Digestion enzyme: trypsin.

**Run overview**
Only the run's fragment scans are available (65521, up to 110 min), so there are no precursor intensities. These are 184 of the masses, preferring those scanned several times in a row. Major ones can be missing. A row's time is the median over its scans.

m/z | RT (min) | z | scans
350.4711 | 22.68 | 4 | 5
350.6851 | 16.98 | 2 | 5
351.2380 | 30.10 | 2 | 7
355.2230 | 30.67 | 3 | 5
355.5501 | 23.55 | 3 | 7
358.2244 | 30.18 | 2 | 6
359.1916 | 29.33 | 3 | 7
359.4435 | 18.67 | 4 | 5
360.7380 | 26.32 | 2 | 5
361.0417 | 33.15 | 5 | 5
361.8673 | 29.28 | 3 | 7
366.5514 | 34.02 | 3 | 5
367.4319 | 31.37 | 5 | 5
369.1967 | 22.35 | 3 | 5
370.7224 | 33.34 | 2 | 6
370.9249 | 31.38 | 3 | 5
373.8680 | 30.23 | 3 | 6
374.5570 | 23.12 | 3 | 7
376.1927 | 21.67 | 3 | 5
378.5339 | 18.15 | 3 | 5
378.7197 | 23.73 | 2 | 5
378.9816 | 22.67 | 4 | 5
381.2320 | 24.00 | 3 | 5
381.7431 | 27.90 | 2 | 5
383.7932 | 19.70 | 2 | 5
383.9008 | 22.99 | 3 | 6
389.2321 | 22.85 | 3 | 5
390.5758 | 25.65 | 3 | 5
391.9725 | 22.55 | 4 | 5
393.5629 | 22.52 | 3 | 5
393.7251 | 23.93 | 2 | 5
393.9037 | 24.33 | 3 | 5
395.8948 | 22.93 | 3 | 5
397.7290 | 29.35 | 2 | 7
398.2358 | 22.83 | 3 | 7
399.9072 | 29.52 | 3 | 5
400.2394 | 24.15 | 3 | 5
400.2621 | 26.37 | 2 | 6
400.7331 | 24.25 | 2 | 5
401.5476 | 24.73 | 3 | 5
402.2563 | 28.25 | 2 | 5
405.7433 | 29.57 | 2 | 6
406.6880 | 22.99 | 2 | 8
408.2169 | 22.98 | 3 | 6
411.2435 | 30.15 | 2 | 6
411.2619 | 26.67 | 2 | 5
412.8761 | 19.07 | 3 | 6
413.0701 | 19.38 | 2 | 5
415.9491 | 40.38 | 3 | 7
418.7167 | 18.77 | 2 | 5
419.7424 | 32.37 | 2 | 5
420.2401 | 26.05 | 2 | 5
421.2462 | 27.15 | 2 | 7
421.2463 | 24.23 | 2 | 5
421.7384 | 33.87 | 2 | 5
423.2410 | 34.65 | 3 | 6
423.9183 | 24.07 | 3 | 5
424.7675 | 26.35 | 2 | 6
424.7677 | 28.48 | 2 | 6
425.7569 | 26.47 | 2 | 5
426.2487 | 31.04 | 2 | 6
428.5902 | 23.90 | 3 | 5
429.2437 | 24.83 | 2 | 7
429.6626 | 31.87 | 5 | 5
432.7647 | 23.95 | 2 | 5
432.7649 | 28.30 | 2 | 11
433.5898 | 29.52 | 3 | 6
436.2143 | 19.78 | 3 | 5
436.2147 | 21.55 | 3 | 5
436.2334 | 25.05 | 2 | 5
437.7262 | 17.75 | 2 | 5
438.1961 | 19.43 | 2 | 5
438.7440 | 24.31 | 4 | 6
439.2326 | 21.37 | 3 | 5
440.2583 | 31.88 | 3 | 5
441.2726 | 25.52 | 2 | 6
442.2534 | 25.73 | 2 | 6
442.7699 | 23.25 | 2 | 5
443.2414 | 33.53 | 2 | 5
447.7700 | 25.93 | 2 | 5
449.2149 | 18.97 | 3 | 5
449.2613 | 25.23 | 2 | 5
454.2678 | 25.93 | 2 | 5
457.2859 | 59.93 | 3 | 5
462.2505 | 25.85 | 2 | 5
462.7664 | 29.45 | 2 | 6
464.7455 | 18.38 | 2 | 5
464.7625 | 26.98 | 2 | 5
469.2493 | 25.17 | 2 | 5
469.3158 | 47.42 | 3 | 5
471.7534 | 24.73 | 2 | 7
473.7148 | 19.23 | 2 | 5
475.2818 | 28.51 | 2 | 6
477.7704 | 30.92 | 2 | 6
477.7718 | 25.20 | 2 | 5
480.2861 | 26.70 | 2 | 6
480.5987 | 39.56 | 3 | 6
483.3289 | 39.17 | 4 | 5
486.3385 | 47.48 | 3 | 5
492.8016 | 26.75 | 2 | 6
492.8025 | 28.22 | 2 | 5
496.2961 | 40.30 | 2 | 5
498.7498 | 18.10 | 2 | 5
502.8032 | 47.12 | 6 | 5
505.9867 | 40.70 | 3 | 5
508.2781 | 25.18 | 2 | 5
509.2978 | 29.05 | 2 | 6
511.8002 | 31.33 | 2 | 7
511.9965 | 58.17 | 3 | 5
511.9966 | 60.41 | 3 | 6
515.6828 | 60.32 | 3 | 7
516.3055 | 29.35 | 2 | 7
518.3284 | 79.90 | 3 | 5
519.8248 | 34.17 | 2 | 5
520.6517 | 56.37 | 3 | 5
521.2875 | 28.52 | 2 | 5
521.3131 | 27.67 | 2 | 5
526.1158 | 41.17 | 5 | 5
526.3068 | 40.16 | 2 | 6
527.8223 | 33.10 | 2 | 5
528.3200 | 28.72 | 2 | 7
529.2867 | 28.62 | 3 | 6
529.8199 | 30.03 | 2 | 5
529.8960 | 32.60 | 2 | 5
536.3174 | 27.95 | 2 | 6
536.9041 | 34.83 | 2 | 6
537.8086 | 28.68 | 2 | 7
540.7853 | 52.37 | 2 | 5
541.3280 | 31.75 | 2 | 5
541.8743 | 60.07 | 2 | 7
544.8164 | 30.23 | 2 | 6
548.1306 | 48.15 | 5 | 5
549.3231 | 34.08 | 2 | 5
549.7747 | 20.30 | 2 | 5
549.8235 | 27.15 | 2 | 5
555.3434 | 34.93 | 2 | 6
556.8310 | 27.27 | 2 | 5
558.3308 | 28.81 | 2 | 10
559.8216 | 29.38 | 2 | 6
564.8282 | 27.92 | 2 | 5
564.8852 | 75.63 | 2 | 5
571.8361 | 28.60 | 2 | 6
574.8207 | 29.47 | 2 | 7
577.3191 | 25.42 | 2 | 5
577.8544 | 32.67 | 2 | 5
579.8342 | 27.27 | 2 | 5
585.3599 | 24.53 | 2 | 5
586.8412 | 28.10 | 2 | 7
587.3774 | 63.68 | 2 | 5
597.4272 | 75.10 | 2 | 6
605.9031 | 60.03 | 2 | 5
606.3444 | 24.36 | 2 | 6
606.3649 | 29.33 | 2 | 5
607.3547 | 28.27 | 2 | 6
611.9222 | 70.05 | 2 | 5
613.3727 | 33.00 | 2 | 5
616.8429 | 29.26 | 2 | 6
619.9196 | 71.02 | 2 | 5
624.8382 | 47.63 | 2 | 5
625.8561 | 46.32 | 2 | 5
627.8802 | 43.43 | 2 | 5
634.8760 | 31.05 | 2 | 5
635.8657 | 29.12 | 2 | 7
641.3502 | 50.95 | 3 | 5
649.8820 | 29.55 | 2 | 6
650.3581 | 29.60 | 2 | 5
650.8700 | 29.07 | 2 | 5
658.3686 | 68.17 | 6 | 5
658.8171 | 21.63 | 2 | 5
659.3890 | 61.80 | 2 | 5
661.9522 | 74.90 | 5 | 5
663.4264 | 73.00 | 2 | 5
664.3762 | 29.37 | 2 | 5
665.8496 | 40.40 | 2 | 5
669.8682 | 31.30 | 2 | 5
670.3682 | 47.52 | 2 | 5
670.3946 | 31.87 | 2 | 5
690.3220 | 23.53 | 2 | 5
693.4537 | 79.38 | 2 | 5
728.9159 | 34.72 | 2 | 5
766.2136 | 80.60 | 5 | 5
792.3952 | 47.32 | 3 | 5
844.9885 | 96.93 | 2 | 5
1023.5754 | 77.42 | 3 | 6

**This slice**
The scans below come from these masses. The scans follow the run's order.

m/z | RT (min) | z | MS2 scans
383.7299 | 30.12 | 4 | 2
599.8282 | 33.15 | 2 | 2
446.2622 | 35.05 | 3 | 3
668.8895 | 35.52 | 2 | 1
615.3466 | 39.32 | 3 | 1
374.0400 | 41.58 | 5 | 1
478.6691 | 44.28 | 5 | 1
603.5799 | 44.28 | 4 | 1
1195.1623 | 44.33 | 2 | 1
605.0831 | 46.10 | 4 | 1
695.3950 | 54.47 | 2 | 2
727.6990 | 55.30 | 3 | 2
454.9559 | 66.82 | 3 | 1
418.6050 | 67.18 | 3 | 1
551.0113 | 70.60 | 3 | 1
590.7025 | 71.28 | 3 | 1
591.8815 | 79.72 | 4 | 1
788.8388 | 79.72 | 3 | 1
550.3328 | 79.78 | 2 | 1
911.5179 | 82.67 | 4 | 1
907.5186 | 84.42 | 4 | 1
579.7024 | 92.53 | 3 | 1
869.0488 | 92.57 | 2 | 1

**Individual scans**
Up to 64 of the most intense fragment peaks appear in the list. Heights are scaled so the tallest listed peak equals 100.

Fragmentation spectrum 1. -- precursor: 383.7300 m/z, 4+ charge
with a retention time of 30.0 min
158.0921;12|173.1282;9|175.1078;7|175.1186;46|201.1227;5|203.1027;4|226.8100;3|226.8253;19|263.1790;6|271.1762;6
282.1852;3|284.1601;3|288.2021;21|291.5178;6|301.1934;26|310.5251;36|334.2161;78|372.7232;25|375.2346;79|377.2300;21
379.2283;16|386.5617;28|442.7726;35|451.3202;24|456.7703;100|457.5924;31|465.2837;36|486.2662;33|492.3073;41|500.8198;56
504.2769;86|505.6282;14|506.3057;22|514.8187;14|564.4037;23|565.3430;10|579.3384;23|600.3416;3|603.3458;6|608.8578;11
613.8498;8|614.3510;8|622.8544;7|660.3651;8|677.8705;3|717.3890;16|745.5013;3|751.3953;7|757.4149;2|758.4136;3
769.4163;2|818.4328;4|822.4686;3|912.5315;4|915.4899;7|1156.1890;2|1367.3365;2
ID: [+304.2071]-RRPTGGVESLR
Confidence: 99%
Not ruled out: n/a
Assigned peaks:
mz,ion
158.0921,y1-17
173.1282,internal SL-28
175.1186,y1
201.1227,internal SL
271.1762,y2-17
288.2021,y2
291.5178,b5(3+)
310.5251,b6(3+)
375.2346,y3
379.2283,parent-18(4+)
386.5617,b8(3+)
456.7703,b6-17(2+)
465.2837,b6(2+)
486.2662,y4-18
504.2769,y4
506.3057,b7-17(2+)
514.8187,b7(2+)
579.3384,b8(2+)
603.3458,y5
613.8498,b9-18(2+)
614.3510,b9-18(2+)+i
622.8544,b9(2+)
660.3651,y6
717.3890,y7
818.4328,y8
912.5315,b6-17
915.4899,y9

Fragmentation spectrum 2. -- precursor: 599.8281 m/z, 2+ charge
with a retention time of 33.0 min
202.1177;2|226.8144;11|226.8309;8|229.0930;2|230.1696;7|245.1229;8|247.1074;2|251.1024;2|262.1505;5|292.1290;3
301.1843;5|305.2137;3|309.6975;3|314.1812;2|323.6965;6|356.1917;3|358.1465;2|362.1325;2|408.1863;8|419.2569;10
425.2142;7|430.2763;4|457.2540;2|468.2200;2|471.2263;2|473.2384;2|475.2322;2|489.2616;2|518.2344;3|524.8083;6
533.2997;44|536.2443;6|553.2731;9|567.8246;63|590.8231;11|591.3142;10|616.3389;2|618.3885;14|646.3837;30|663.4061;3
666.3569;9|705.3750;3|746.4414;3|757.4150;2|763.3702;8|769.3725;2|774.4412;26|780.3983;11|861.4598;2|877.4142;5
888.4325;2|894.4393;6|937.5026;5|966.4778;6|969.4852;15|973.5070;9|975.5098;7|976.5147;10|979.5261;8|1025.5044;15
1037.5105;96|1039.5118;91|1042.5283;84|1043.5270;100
ID: [+304.2071]-NNIQYSR
Confidence: 50%
Not ruled out: [+304.2071]-NNLQYSR - 30%; something unlisted - 20%
Assigned peaks, assuming the first:
mz,ion
245.1229,y2-17
262.1505,y2
305.2137,tag ion
356.1917,internal NIQ
408.1863,y3-17
419.2569,b1
425.2142,y3
533.2997,b2
536.2443,y4-17
553.2731,y4
590.8231,parent-18(2+)
591.3142,parent-17(2+)
618.3885,a3
646.3837,b3
666.3569,y5
757.4150,b4-17
763.3702,y6-17
774.4412,b4
780.3983,y6
937.5026,b5

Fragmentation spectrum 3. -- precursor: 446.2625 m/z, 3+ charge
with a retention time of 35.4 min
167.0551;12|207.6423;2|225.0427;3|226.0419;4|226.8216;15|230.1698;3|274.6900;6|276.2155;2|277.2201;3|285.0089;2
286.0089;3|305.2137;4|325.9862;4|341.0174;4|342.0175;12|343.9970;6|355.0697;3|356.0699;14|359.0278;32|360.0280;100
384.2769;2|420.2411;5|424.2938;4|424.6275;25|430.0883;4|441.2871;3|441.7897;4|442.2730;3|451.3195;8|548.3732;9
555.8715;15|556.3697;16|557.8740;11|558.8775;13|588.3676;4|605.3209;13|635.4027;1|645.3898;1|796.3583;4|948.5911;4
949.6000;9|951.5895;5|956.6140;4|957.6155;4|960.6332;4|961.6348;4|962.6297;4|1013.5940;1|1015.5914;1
ID: [+304.2071]-DQGPSPK[+304.2071]
Confidence: 90%
Not ruled out: n/a
Assigned peaks:
mz,ion
274.6900,y2(2+)
305.2137,tag ion
420.2411,b1
451.3195,y1
548.3732,y2
605.3209,b3
635.4027,y3

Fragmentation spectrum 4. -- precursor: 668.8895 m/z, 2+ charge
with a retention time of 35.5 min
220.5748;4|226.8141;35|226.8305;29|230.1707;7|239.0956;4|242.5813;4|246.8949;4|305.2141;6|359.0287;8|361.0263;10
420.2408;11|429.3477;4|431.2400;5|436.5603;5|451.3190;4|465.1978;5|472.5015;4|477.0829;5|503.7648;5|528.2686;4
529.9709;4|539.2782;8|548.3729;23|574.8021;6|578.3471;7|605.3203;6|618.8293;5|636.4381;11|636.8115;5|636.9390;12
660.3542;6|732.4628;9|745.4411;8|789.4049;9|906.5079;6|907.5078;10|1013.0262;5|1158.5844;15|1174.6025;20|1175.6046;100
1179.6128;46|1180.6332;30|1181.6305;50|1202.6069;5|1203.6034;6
Same neutral mass as scan 3, at another charge and at about the same time. Shared peaks include scan 3's b1, b3, y1 and y2.
ID: [+304.2071]-DQGPSPK[+304.2071]
Confidence: 90%
Not ruled out: n/a
Assigned peaks:
mz,ion
305.2141,tag ion
420.2408,b1
451.3190,y1
548.3729,y2
605.3203,b3
732.4628,y4
789.4049,b5

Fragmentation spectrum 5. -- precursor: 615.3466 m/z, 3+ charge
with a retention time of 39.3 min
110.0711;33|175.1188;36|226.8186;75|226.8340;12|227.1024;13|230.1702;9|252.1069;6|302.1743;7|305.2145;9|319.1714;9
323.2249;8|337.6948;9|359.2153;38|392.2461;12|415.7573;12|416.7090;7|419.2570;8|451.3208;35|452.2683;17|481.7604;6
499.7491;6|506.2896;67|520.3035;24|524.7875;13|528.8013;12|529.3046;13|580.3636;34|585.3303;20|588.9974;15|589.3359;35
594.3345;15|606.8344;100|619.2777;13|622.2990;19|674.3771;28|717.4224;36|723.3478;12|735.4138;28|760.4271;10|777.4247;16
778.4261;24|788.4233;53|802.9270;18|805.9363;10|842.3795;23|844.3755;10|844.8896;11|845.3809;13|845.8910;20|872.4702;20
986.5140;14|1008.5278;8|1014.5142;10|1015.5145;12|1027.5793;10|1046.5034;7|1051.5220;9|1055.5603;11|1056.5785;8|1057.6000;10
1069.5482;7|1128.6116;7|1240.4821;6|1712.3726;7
ID: [+304.2071]-SNPANPEIHEK[+304.2071]
Confidence: 90%
Not ruled out: n/a
Assigned peaks:
mz,ion
110.0711,immonium H
305.2145,tag ion
359.2153,y3(2+)
392.2461,b1
415.7573,y4(2+)
451.3208,y1
506.2896,b2
528.8013,y6(2+)
529.3046,y6(2+)+i
580.3636,y2
585.3303,b3-18
674.3771,b4
717.4224,y3
760.4271,a5
788.4233,b5
1014.5142,b7
1015.5145,b7+i

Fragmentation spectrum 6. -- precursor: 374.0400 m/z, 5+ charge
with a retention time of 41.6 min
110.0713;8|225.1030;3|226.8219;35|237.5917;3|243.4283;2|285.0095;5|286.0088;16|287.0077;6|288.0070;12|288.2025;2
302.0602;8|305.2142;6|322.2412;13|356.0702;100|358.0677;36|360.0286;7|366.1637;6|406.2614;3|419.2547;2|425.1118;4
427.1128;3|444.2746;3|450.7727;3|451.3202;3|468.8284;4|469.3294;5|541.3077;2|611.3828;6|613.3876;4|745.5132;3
ID: no peptide assigned

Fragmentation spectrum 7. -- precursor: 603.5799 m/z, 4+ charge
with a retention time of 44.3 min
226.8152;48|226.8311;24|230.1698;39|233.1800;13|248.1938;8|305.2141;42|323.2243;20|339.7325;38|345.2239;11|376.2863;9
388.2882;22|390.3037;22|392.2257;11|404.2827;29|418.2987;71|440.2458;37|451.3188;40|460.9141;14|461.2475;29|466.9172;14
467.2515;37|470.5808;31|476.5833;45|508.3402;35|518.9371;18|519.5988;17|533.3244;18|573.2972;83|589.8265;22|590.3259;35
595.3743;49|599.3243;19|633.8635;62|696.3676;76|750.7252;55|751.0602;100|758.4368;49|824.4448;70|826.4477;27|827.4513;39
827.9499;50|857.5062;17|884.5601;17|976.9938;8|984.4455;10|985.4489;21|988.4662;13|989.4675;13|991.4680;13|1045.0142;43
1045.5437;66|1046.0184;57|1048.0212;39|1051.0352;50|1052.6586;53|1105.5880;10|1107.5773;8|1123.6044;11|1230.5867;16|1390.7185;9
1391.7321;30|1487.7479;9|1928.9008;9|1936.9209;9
ID: [+304.2071]-VEGK[+304.2071]EDHEVYSGK[+304.2071] and a sodium ion in place of a proton (+21.982 Da), position not fixed by the fragments
Confidence: 90%
Not ruled out: n/a
Assigned peaks:
mz,ion
305.2141,tag ion
376.2863,a1
404.2827,b1
451.3188,y1
508.3402,y2
518.9371,b8(3+)
533.3244,b2
573.2972,y7(2+)
595.3743,y3
599.3243,parent-17(4+)
633.8635,b6(2+)
758.4368,y4
857.5062,y5

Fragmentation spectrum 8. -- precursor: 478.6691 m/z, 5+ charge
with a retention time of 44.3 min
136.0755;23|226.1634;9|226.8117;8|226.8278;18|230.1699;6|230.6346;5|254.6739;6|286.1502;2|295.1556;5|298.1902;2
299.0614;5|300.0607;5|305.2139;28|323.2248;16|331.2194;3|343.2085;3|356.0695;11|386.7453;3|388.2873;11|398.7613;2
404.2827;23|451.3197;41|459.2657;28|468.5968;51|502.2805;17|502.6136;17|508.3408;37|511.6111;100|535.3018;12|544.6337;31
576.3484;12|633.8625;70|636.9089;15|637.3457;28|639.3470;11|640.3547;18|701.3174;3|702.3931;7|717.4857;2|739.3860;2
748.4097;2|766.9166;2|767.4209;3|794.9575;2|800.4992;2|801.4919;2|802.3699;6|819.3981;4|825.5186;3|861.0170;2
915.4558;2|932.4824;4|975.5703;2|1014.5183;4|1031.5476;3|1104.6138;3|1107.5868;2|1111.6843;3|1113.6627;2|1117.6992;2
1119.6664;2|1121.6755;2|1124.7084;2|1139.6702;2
Relative to scan 7, the neutral mass is about 21.98 Da lighter. Recurring here: that scan's b1, b6(2+), y1 and y2. Shifted by that mass, divided by the ion's charge: scan 7's b8(3+) to 511.6111.
ID: [+304.2071]-VEGK[+304.2071]EDHEVYSGK[+304.2071]
Confidence: 99%
Not ruled out: n/a
Assigned peaks:
mz,ion
136.0755,immonium Y
226.1634,y1(2+)
254.6739,y2(2+)
298.1902,y3(2+)
305.2139,tag ion
404.2827,b1
451.3197,y1
468.5968,b7(3+)
508.3408,y2
511.6111,b8(3+)
544.6337,b9(3+)
576.3484,b5(2+)
633.8625,b6(2+)
702.3931,b7(2+)
766.9166,b8(2+)
767.4209,b8(2+)+i
932.4824,b11-18(2+)
Probable co-eluting peptide: [+304.2071]-VVLTEEERR/3 at m/z 478.95, with y2 331.2194, b4 717.4857, y6 819.3981, b6 975.5703, y8 1031.5476, b7 1104.6138

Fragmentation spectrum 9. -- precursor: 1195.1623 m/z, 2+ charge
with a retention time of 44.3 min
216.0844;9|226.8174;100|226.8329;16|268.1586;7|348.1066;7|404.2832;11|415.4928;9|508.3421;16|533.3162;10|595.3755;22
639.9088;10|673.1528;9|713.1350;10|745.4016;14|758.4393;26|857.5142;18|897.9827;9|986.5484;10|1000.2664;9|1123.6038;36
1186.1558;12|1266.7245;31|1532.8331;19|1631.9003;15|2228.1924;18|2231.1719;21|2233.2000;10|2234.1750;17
Against scan 7, the neutral mass is about 21.98 Da lighter. Recurring here: that scan's b1, y2, y3, y4 and y5.
ID: [+304.2071]-VEGK[+304.2071]EDHEVYSGK[+304.2071]
Confidence: 99%
Not ruled out: n/a
Assigned peaks:
mz,ion
404.2832,b1
508.3421,y2
595.3755,y3
758.4393,y4
857.5142,y5
897.9827,b10(2+)
986.5484,y6
1123.6038,y7
1186.1558,parent-18(2+)
1266.7245,b6
1532.8331,b8
1631.9003,b9

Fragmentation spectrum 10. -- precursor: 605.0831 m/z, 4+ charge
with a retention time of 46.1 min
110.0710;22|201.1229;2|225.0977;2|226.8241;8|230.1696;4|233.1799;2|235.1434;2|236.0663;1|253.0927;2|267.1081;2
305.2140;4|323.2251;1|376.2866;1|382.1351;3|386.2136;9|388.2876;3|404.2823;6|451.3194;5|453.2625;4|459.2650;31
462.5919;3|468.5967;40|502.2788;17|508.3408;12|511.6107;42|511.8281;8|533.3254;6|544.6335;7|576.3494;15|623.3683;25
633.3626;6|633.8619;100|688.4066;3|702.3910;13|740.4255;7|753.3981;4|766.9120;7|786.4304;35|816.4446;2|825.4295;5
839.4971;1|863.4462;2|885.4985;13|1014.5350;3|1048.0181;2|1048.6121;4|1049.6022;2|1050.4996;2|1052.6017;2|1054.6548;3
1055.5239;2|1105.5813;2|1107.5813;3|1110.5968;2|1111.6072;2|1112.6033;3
Compared with scan 9, this peptide measures about 27.99 Da heavier. The peaks in common include scan 9's b1 and y2. Moved by the same mass: that scan's y3 to 623.3683, y4 to 786.4304, y5 to 885.4985, y6 to 1014.5350.
ID: [+304.2071]-VEGK[+304.2071]EDHEVYS[+27.9949]GK[+304.2071]
Confidence: 90%
Not ruled out: n/a
Assigned peaks:
mz,ion
110.0710,immonium H
225.0977,internal DH-28
253.0927,internal DH
267.1081,internal HE
305.2140,tag ion
376.2866,a1
382.1351,internal EDH
404.2823,b1
451.3194,y1
468.5967,b7(3+)
508.3408,y2
511.6107,b8(3+)
511.8281,b4(2+)
533.3254,b2
544.6335,b9(3+)
576.3494,b5(2+)
623.3683,y3
633.8619,b6(2+)
702.3910,b7(2+)
766.9120,b8(2+)
786.4304,y4
816.4446,b9(2+)
885.4985,y5
1014.5350,y6

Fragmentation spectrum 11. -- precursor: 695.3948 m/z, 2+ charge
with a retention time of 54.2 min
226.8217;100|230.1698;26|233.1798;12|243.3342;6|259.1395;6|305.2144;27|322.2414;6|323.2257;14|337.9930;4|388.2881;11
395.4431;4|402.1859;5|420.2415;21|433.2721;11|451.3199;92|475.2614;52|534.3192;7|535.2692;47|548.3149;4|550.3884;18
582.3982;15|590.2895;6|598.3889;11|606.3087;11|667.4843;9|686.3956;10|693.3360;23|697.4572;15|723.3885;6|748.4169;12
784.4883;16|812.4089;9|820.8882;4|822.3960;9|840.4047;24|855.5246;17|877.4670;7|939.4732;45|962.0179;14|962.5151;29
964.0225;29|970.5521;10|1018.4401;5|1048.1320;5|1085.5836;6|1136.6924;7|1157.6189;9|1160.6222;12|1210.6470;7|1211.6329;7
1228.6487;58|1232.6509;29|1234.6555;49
ID: [+304.2071]-DDASFVK[+304.2071]
Confidence: 99%
Not ruled out: n/a
Assigned peaks:
mz,ion
305.2144,tag ion
420.2415,b1
451.3199,y1
535.2692,b2
550.3884,y2
606.3087,b3
686.3956,parent-18(2+)
693.3360,b4
697.4572,y3
784.4883,y4
812.4089,a5
822.3960,b5-18
840.4047,b5
855.5246,y5
939.4732,b6
970.5521,y6

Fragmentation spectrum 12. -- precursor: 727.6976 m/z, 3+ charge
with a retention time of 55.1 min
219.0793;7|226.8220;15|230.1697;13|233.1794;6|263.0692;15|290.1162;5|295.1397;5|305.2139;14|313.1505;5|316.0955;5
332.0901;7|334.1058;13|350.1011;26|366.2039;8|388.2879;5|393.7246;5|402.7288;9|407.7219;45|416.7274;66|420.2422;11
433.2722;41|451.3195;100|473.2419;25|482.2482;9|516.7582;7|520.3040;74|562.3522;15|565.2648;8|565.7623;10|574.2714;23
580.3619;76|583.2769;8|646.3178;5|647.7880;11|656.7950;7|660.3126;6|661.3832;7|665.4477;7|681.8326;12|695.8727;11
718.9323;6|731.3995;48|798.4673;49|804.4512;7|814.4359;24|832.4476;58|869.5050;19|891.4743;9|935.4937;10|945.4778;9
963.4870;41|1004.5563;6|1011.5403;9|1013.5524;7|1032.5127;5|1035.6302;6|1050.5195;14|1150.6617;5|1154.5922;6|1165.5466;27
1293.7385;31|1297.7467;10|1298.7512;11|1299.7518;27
ID: [+304.2071]-QSPNTMSDM[+15.9949]AAFEK[+304.2071]
Confidence: 99%
Not ruled out: n/a
Assigned peaks:
mz,ion
219.0793,internal MS
263.0692,internal DM[+15.9949]
290.1162,internal M[+15.9949]AA
295.1397,internal PNT-18
305.2139,tag ion
313.1505,internal PNT
316.0955,internal MSD-18
332.0901,internal SDM[+15.9949]-18
334.1058,internal MSD
350.1011,internal SDM[+15.9949]
433.2722,b1
451.3195,y1
520.3040,b2
562.3522,y2-18
580.3619,y2
731.3995,b4
798.4673,y4
804.4512,a5
814.4359,b5-18
832.4476,b5
869.5050,y5
935.4937,a6
945.4778,b6-18
963.4870,b6
1032.5127,b7-18
1050.5195,b7
1154.5922,y8-64
1165.5466,b8

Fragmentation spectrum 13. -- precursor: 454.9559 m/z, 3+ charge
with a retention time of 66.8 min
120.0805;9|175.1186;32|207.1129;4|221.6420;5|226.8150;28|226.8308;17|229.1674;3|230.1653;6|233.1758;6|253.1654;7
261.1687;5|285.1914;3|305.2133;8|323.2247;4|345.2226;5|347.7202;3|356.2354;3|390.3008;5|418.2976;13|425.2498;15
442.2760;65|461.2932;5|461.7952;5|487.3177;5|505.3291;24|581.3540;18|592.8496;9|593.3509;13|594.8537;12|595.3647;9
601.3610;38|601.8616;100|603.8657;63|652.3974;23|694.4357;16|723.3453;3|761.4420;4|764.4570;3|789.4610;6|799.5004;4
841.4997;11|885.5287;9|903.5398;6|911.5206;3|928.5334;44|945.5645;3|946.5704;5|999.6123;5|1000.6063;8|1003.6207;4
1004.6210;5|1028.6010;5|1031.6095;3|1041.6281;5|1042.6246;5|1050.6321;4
ID: [+304.2071]-LSFIRPGLR
Confidence: 99%
Not ruled out: n/a
Assigned peaks:
mz,ion
120.0805,immonium F
175.1186,y1
221.6420,y4(2+)
305.2133,tag ion
345.2226,y3
347.7202,y6-17(2+)
356.2354,y6(2+)
390.3008,a1
418.2976,b1
425.2498,y4-17
442.2760,y4
461.2932,b5(2+)
461.7952,b5(2+)+i
487.3177,b2-18
505.3291,b2
581.3540,y5-17
652.3974,b3
694.4357,y6-17
841.4997,y7-17
928.5334,y8-17
945.5645,y8

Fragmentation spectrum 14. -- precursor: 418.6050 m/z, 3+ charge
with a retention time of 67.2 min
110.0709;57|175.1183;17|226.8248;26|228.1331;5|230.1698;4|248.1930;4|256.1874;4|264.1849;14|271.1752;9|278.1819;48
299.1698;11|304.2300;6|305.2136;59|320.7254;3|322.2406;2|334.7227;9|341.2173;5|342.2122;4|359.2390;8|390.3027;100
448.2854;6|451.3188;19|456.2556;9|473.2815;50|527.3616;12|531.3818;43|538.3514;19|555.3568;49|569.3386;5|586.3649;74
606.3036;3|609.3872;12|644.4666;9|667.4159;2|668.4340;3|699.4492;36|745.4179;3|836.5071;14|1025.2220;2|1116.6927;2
ID: [+304.2071]-IHLLNALR
Confidence: 99%
Not ruled out: n/a
Assigned peaks:
mz,ion
110.0709,immonium H
175.1183,y1
228.1331,internal LN
271.1752,y2-17
278.1819,b2(2+)
299.1698,internal LNA
305.2136,tag ion
334.7227,b3(2+)
341.2173,internal LLN
342.2122,y3-17
359.2390,y3
390.3027,a1
448.2854,b5(2+)
456.2556,y4-17
473.2815,y4
527.3616,a2
555.3568,b2
569.3386,y5-17
586.3649,y5
668.4340,b3
699.4492,y6
836.5071,y7

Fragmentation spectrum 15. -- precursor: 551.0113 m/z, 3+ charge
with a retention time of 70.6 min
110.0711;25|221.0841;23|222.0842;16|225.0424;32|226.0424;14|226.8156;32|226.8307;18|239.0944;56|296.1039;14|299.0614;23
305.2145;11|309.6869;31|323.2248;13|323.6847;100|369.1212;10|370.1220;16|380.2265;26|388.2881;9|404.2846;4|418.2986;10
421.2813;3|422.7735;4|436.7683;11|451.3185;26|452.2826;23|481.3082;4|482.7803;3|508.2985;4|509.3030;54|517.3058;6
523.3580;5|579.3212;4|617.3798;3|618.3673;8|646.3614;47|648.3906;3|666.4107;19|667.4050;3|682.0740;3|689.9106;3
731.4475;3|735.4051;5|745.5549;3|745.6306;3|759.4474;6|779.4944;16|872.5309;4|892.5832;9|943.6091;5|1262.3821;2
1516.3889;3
ID: [+304.2071]-GFHILLNTK[+304.2071]
Confidence: 98%
Not ruled out: n/a
Assigned peaks:
mz,ion
110.0711,immonium H
305.2145,tag ion
323.6847,b3(2+)
380.2265,b4(2+)
436.7683,b5(2+)
451.3185,y1
481.3082,a2
509.3030,b2
618.3673,a3
646.3614,b3
666.4107,y3
731.4475,a4
759.4474,b4
779.4944,y4
872.5309,b5
892.5832,y5

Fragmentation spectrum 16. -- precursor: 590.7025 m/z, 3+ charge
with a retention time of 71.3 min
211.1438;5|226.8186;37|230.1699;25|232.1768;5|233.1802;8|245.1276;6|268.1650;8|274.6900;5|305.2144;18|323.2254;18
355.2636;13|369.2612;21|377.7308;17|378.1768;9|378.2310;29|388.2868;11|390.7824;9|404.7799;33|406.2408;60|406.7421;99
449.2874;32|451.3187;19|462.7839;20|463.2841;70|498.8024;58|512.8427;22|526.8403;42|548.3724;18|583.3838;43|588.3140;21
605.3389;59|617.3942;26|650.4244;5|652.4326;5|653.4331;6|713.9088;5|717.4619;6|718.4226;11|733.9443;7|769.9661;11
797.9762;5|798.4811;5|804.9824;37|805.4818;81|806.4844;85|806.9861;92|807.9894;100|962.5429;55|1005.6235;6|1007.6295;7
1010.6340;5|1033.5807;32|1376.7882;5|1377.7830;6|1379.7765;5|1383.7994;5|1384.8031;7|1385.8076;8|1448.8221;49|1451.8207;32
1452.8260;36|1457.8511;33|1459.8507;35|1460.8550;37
ID: [+304.2071]-K[+304.2071]APFIPLGYR
Confidence: 85%
Not ruled out: something unlisted - 15%
Assigned peaks:
mz,ion
305.2144,tag ion
369.2612,b1(2+)
378.1768,y3-17
404.7799,b2(2+)
526.8403,b4(2+)
583.3838,b5(2+)
588.3140,y5-17
605.3389,y5
718.4226,y6
962.5429,y8
1033.5807,y9

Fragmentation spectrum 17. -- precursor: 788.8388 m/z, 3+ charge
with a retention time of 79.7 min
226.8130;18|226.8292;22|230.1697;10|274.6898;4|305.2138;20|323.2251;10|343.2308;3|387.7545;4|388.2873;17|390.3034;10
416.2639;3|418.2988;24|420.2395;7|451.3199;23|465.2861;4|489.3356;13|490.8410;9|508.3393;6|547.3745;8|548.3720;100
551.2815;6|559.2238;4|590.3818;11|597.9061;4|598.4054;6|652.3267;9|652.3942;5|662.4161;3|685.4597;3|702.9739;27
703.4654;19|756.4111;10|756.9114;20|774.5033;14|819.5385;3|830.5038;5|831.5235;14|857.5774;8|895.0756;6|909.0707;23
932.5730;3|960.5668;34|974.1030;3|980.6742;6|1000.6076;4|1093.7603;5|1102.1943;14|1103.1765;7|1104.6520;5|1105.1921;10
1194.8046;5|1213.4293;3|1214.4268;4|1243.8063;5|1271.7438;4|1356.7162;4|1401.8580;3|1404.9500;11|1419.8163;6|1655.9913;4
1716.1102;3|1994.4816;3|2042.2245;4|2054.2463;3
ID: [+304.2071]-IATLAGEPLTLK[+304.2071]PK[+304.2071]
Confidence: 99%
Not ruled out: n/a
Assigned peaks:
mz,ion
274.6898,y2(2+)
305.2138,tag ion
390.3034,a1
418.2988,b1
451.3199,y1
489.3356,b2
490.8410,y3(2+)
548.3720,y2
590.3818,b3
597.9061,y5(2+)
598.4054,y5(2+)+i
685.4597,b4-18
702.9739,y7(2+)
703.4654,b4
774.5033,b5
831.5235,b6
857.5774,internal PLTLK[+304.2071]
909.0707,b12(2+)
932.5730,a7
960.5668,b7
974.1030,y13(2+)
980.6742,y3
1093.7603,y4
1194.8046,y5
1271.7438,b10
1404.9500,y7

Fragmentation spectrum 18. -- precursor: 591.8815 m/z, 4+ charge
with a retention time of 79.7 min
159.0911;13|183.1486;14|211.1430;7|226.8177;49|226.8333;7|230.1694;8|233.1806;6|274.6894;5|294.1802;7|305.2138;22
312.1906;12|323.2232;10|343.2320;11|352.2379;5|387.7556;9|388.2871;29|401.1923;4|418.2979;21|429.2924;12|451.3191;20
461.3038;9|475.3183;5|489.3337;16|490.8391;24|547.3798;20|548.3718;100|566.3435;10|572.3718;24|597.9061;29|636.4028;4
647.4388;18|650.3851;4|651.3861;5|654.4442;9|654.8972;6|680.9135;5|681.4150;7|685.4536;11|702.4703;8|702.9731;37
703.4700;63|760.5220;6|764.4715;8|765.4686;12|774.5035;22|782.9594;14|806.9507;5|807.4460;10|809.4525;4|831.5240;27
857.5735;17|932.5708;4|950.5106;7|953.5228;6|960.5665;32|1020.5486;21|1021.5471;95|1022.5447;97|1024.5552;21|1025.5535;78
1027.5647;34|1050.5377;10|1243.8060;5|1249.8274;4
Same neutral mass as scan 17, in a different charge state and at about the same time. Shared peaks include that scan's b6, b7, y1, y2, y2(2+), y3(2+), y5(2+) and y7(2+).
ID: [+304.2071]-IATLAGEPLTLK[+304.2071]PK[+304.2071]
Confidence: 99%
Not ruled out: n/a
Assigned peaks:
mz,ion
274.6894,y2(2+)
294.1802,internal PLT-18
305.2138,tag ion
312.1906,internal PLT
418.2979,b1
451.3191,y1
489.3337,b2
490.8391,y3(2+)
547.3798,y4(2+)
548.3718,y2
572.3718,b3-18
597.9061,y5(2+)
647.4388,internal TLK[+304.2071]
654.4442,y6(2+)
685.4536,b4-18
702.9731,y7(2+)
703.4700,b4
760.5220,internal LTLK[+304.2071]
774.5035,b5
831.5240,b6
857.5735,internal PLTLK[+304.2071]
932.5708,a7
960.5665,b7

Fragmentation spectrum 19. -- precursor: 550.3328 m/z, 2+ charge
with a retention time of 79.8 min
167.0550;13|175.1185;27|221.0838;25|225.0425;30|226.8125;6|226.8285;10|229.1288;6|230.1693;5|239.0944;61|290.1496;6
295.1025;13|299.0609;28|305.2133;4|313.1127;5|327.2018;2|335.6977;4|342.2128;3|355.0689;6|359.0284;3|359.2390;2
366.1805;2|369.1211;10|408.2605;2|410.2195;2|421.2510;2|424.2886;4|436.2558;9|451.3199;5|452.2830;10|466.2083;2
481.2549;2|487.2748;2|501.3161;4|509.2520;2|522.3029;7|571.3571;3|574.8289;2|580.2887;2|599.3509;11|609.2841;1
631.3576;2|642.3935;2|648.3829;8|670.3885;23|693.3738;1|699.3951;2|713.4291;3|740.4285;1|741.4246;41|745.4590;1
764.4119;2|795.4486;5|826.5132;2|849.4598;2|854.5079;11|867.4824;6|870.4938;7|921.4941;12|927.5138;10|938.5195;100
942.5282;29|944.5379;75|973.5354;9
ID: [+304.2071]-FFAALAR
Confidence: 98%
Not ruled out: n/a
Assigned peaks:
mz,ion
175.1185,y1
229.1288,y2-17
290.1496,internal FAA
305.2133,tag ion
327.2018,internal AALA
342.2128,y3-17
359.2390,y3
424.2886,a1
452.2830,b1
501.3161,y5
571.3571,a2
599.3509,b2
631.3576,y6-17
642.3935,a3
648.3829,y6
670.3885,b3
713.4291,a4
741.4246,b4
826.5132,a5
854.5079,b5

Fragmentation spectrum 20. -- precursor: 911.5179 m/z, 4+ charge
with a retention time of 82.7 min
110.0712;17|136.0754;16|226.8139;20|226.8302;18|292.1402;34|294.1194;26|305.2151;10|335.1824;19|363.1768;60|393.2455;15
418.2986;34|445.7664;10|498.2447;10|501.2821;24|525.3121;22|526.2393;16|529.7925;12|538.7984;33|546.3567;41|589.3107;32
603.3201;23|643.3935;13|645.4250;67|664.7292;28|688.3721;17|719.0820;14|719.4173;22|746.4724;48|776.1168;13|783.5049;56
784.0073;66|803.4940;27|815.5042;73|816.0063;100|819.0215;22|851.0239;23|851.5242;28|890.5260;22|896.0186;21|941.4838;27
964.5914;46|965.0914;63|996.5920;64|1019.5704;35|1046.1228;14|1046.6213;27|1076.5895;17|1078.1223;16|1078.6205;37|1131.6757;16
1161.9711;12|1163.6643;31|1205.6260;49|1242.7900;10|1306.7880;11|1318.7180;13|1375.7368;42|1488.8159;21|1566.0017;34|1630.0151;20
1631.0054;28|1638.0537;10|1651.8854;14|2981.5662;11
ID: [+304.2071]-IQVTGSEGELGIYPGHAPLLTAIK[+304.2071]PGM[+15.9949]IR
Confidence: 99%
Not ruled out: n/a
Assigned peaks:
mz,ion
110.0712,immonium H
136.0754,immonium Y
292.1402,internal PGH
305.2151,tag ion
363.1768,internal PGHA
418.2986,b1
525.3121,y5-64
546.3567,b2
589.3107,y5
645.4250,b3
664.7292,y16(3+)
719.0820,y17(3+)
719.4173,y17(3+)+i
746.4724,b4
783.5049,y12-64(2+)
784.0073,y12-64(2+)+i
803.4940,b5
815.5042,y12(2+)
816.0063,y12(2+)+i
819.0215,y13-64(2+)
851.0239,y13(2+)
851.5242,y13(2+)+i
890.5260,b6
964.5914,y16-64(2+)
965.0914,y16-64(2+)+i
996.5920,y16(2+)
1019.5704,b7
1046.1228,y17-64(2+)
1046.6213,y17-64(2+)+i
1076.5895,b8
1078.1223,y17(2+)
1078.6205,y17(2+)+i
1205.6260,b9
1242.7900,y9-64
1306.7880,y9
1318.7180,b10
1375.7368,b11
1488.8159,b12
1566.0017,y12-64
1630.0151,y12
1631.0054,y12+i
1651.8854,b13

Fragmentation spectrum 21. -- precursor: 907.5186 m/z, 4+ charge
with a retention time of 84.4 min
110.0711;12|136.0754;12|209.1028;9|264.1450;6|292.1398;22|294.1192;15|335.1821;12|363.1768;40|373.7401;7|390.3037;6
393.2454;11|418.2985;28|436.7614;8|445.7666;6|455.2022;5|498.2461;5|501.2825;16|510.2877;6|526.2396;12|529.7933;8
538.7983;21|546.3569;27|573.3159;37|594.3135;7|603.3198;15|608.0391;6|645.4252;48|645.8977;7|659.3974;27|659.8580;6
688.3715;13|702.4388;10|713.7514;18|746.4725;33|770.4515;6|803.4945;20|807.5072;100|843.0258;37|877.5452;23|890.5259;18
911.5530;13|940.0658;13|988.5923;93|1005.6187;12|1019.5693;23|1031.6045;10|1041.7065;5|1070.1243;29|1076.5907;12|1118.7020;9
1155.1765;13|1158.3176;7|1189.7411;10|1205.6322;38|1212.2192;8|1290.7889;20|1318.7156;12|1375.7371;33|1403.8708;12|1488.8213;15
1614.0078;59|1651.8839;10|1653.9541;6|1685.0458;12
Relative to scan 20, the neutral mass is about 16.00 Da lighter. Shared peaks include scan 20's b6, b7, b8, b9, b10, b11, b12 and b13. Shifted by that mass, divided by the ion's charge: that scan's y5 to 573.3159, y9 to 1290.7889, y12 to 1614.0078, y12(2+) to 807.5072, y13(2+) to 843.0258.
ID: [+304.2071]-IQVTGSEGELGIYPGHAPLLTAIK[+304.2071]PGMIR
Confidence: 99%
Not ruled out: n/a
Assigned peaks:
mz,ion
110.0711,immonium H
136.0754,immonium Y
209.1028,internal HA
292.1398,internal PGH
363.1768,internal PGHA
390.3037,a1
418.2985,b1
455.2022,internal YPGH
546.3569,b2
573.3159,y5
608.0391,y14(3+)
645.4252,b3
645.8977,y9(2+)
659.3974,y16(3+)
702.4388,y10(2+)
713.7514,y17(3+)
746.4725,b4
770.4515,y19(3+)
803.4945,b5
807.5072,y12(2+)
843.0258,y13(2+)
890.5259,b6
911.5530,y14(2+)
940.0658,y15(2+)
988.5923,y16(2+)
1005.6187,y6
1019.5693,b7
1070.1243,y17(2+)
1076.5907,b8
1118.7020,y7
1155.1765,y19(2+)
1189.7411,y8
1205.6322,b9
1290.7889,y9
1318.7156,b10
1375.7371,b11
1403.8708,y10
1488.8213,b12
1614.0078,y12
1651.8839,b13
1685.0458,y13

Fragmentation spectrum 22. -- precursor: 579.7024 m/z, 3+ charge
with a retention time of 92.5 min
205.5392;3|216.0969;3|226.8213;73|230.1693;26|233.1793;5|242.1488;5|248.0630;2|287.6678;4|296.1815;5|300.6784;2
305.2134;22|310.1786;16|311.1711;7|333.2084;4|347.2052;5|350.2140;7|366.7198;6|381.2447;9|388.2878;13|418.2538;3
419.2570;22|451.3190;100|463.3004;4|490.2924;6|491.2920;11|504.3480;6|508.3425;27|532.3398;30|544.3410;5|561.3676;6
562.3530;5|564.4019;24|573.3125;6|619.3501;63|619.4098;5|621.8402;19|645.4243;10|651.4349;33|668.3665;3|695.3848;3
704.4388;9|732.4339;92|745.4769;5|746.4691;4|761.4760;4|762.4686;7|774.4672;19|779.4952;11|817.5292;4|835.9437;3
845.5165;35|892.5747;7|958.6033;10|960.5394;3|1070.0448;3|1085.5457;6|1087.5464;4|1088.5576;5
ID: [+304.2071]-WQLILQSLK[+304.2071]
Confidence: 99%
Not ruled out: n/a
Assigned peaks:
mz,ion
216.0969,internal QS
242.1488,internal QL
305.2134,tag ion
381.2447,y4-18(2+)
451.3190,y1
463.3004,a1
491.2920,b1
564.4019,y2
619.3501,b2
651.4349,y3
704.4388,a3
732.4339,b3
761.4760,y4-18
762.4686,y4-17
779.4952,y4
845.5165,b4
892.5747,y5
958.6033,b5

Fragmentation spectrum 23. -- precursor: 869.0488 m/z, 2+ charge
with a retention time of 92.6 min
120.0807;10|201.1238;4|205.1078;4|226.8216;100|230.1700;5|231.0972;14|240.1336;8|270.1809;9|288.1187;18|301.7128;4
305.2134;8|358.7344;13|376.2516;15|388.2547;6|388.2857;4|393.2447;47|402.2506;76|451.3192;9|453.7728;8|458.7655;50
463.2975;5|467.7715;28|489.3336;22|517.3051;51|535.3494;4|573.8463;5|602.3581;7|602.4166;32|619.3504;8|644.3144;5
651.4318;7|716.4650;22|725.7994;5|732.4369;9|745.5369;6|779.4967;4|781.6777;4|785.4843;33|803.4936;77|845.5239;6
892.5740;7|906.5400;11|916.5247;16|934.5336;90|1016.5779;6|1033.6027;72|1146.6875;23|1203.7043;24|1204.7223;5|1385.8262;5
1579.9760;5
Same neutral mass as scan 22, at another charge and at about the same time. Shared peaks include that scan's b2, b3, b4, y1, y3, y4 and y5.
ID: [+304.2071]-WQLILQSLK[+304.2071]
Confidence: 90%
Not ruled out: n/a
Assigned peaks:
mz,ion
305.2134,tag ion
451.3192,y1
463.2975,a1
619.3504,b2
651.4318,y3
732.4369,b3
779.4967,y4
845.5239,b4
892.5740,y5

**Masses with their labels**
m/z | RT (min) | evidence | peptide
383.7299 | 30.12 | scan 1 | [+304.2071]-RRPTGGVESLR
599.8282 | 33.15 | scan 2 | [+304.2071]-NNIQYSR (uncertain)
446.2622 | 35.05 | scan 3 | [+304.2071]-DQGPSPK[+304.2071]
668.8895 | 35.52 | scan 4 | [+304.2071]-DQGPSPK[+304.2071]
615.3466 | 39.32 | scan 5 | [+304.2071]-SNPANPEIHEK[+304.2071]
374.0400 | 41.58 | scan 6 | no label
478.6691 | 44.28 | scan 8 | [+304.2071]-VEGK[+304.2071]EDHEVYSGK[+304.2071]
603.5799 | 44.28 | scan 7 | [+304.2071]-VEGK[+304.2071]EDHEVYSGK[+304.2071], carrying a sodium ion in place of a proton (+21.982 Da) at an undetermined site
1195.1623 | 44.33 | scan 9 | [+304.2071]-VEGK[+304.2071]EDHEVYSGK[+304.2071]
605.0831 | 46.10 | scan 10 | [+304.2071]-VEGK[+304.2071]EDHEVYS[+27.9949]GK[+304.2071]
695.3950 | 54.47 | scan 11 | [+304.2071]-DDASFVK[+304.2071]
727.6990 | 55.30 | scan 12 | [+304.2071]-QSPNTMSDM[+15.9949]AAFEK[+304.2071]
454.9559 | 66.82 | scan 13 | [+304.2071]-LSFIRPGLR
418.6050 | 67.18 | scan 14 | [+304.2071]-IHLLNALR
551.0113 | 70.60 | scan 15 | [+304.2071]-GFHILLNTK[+304.2071]
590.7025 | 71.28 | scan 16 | [+304.2071]-K[+304.2071]APFIPLGYR
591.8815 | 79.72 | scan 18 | [+304.2071]-IATLAGEPLTLK[+304.2071]PK[+304.2071]
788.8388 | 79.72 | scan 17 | [+304.2071]-IATLAGEPLTLK[+304.2071]PK[+304.2071]
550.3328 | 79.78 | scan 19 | [+304.2071]-FFAALAR
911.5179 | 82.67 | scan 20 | [+304.2071]-IQVTGSEGELGIYPGHAPLLTAIK[+304.2071]PGM[+15.9949]IR
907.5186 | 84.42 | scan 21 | [+304.2071]-IQVTGSEGELGIYPGHAPLLTAIK[+304.2071]PGMIR
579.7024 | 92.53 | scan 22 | [+304.2071]-WQLILQSLK[+304.2071]
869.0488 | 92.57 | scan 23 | [+304.2071]-WQLILQSLK[+304.2071]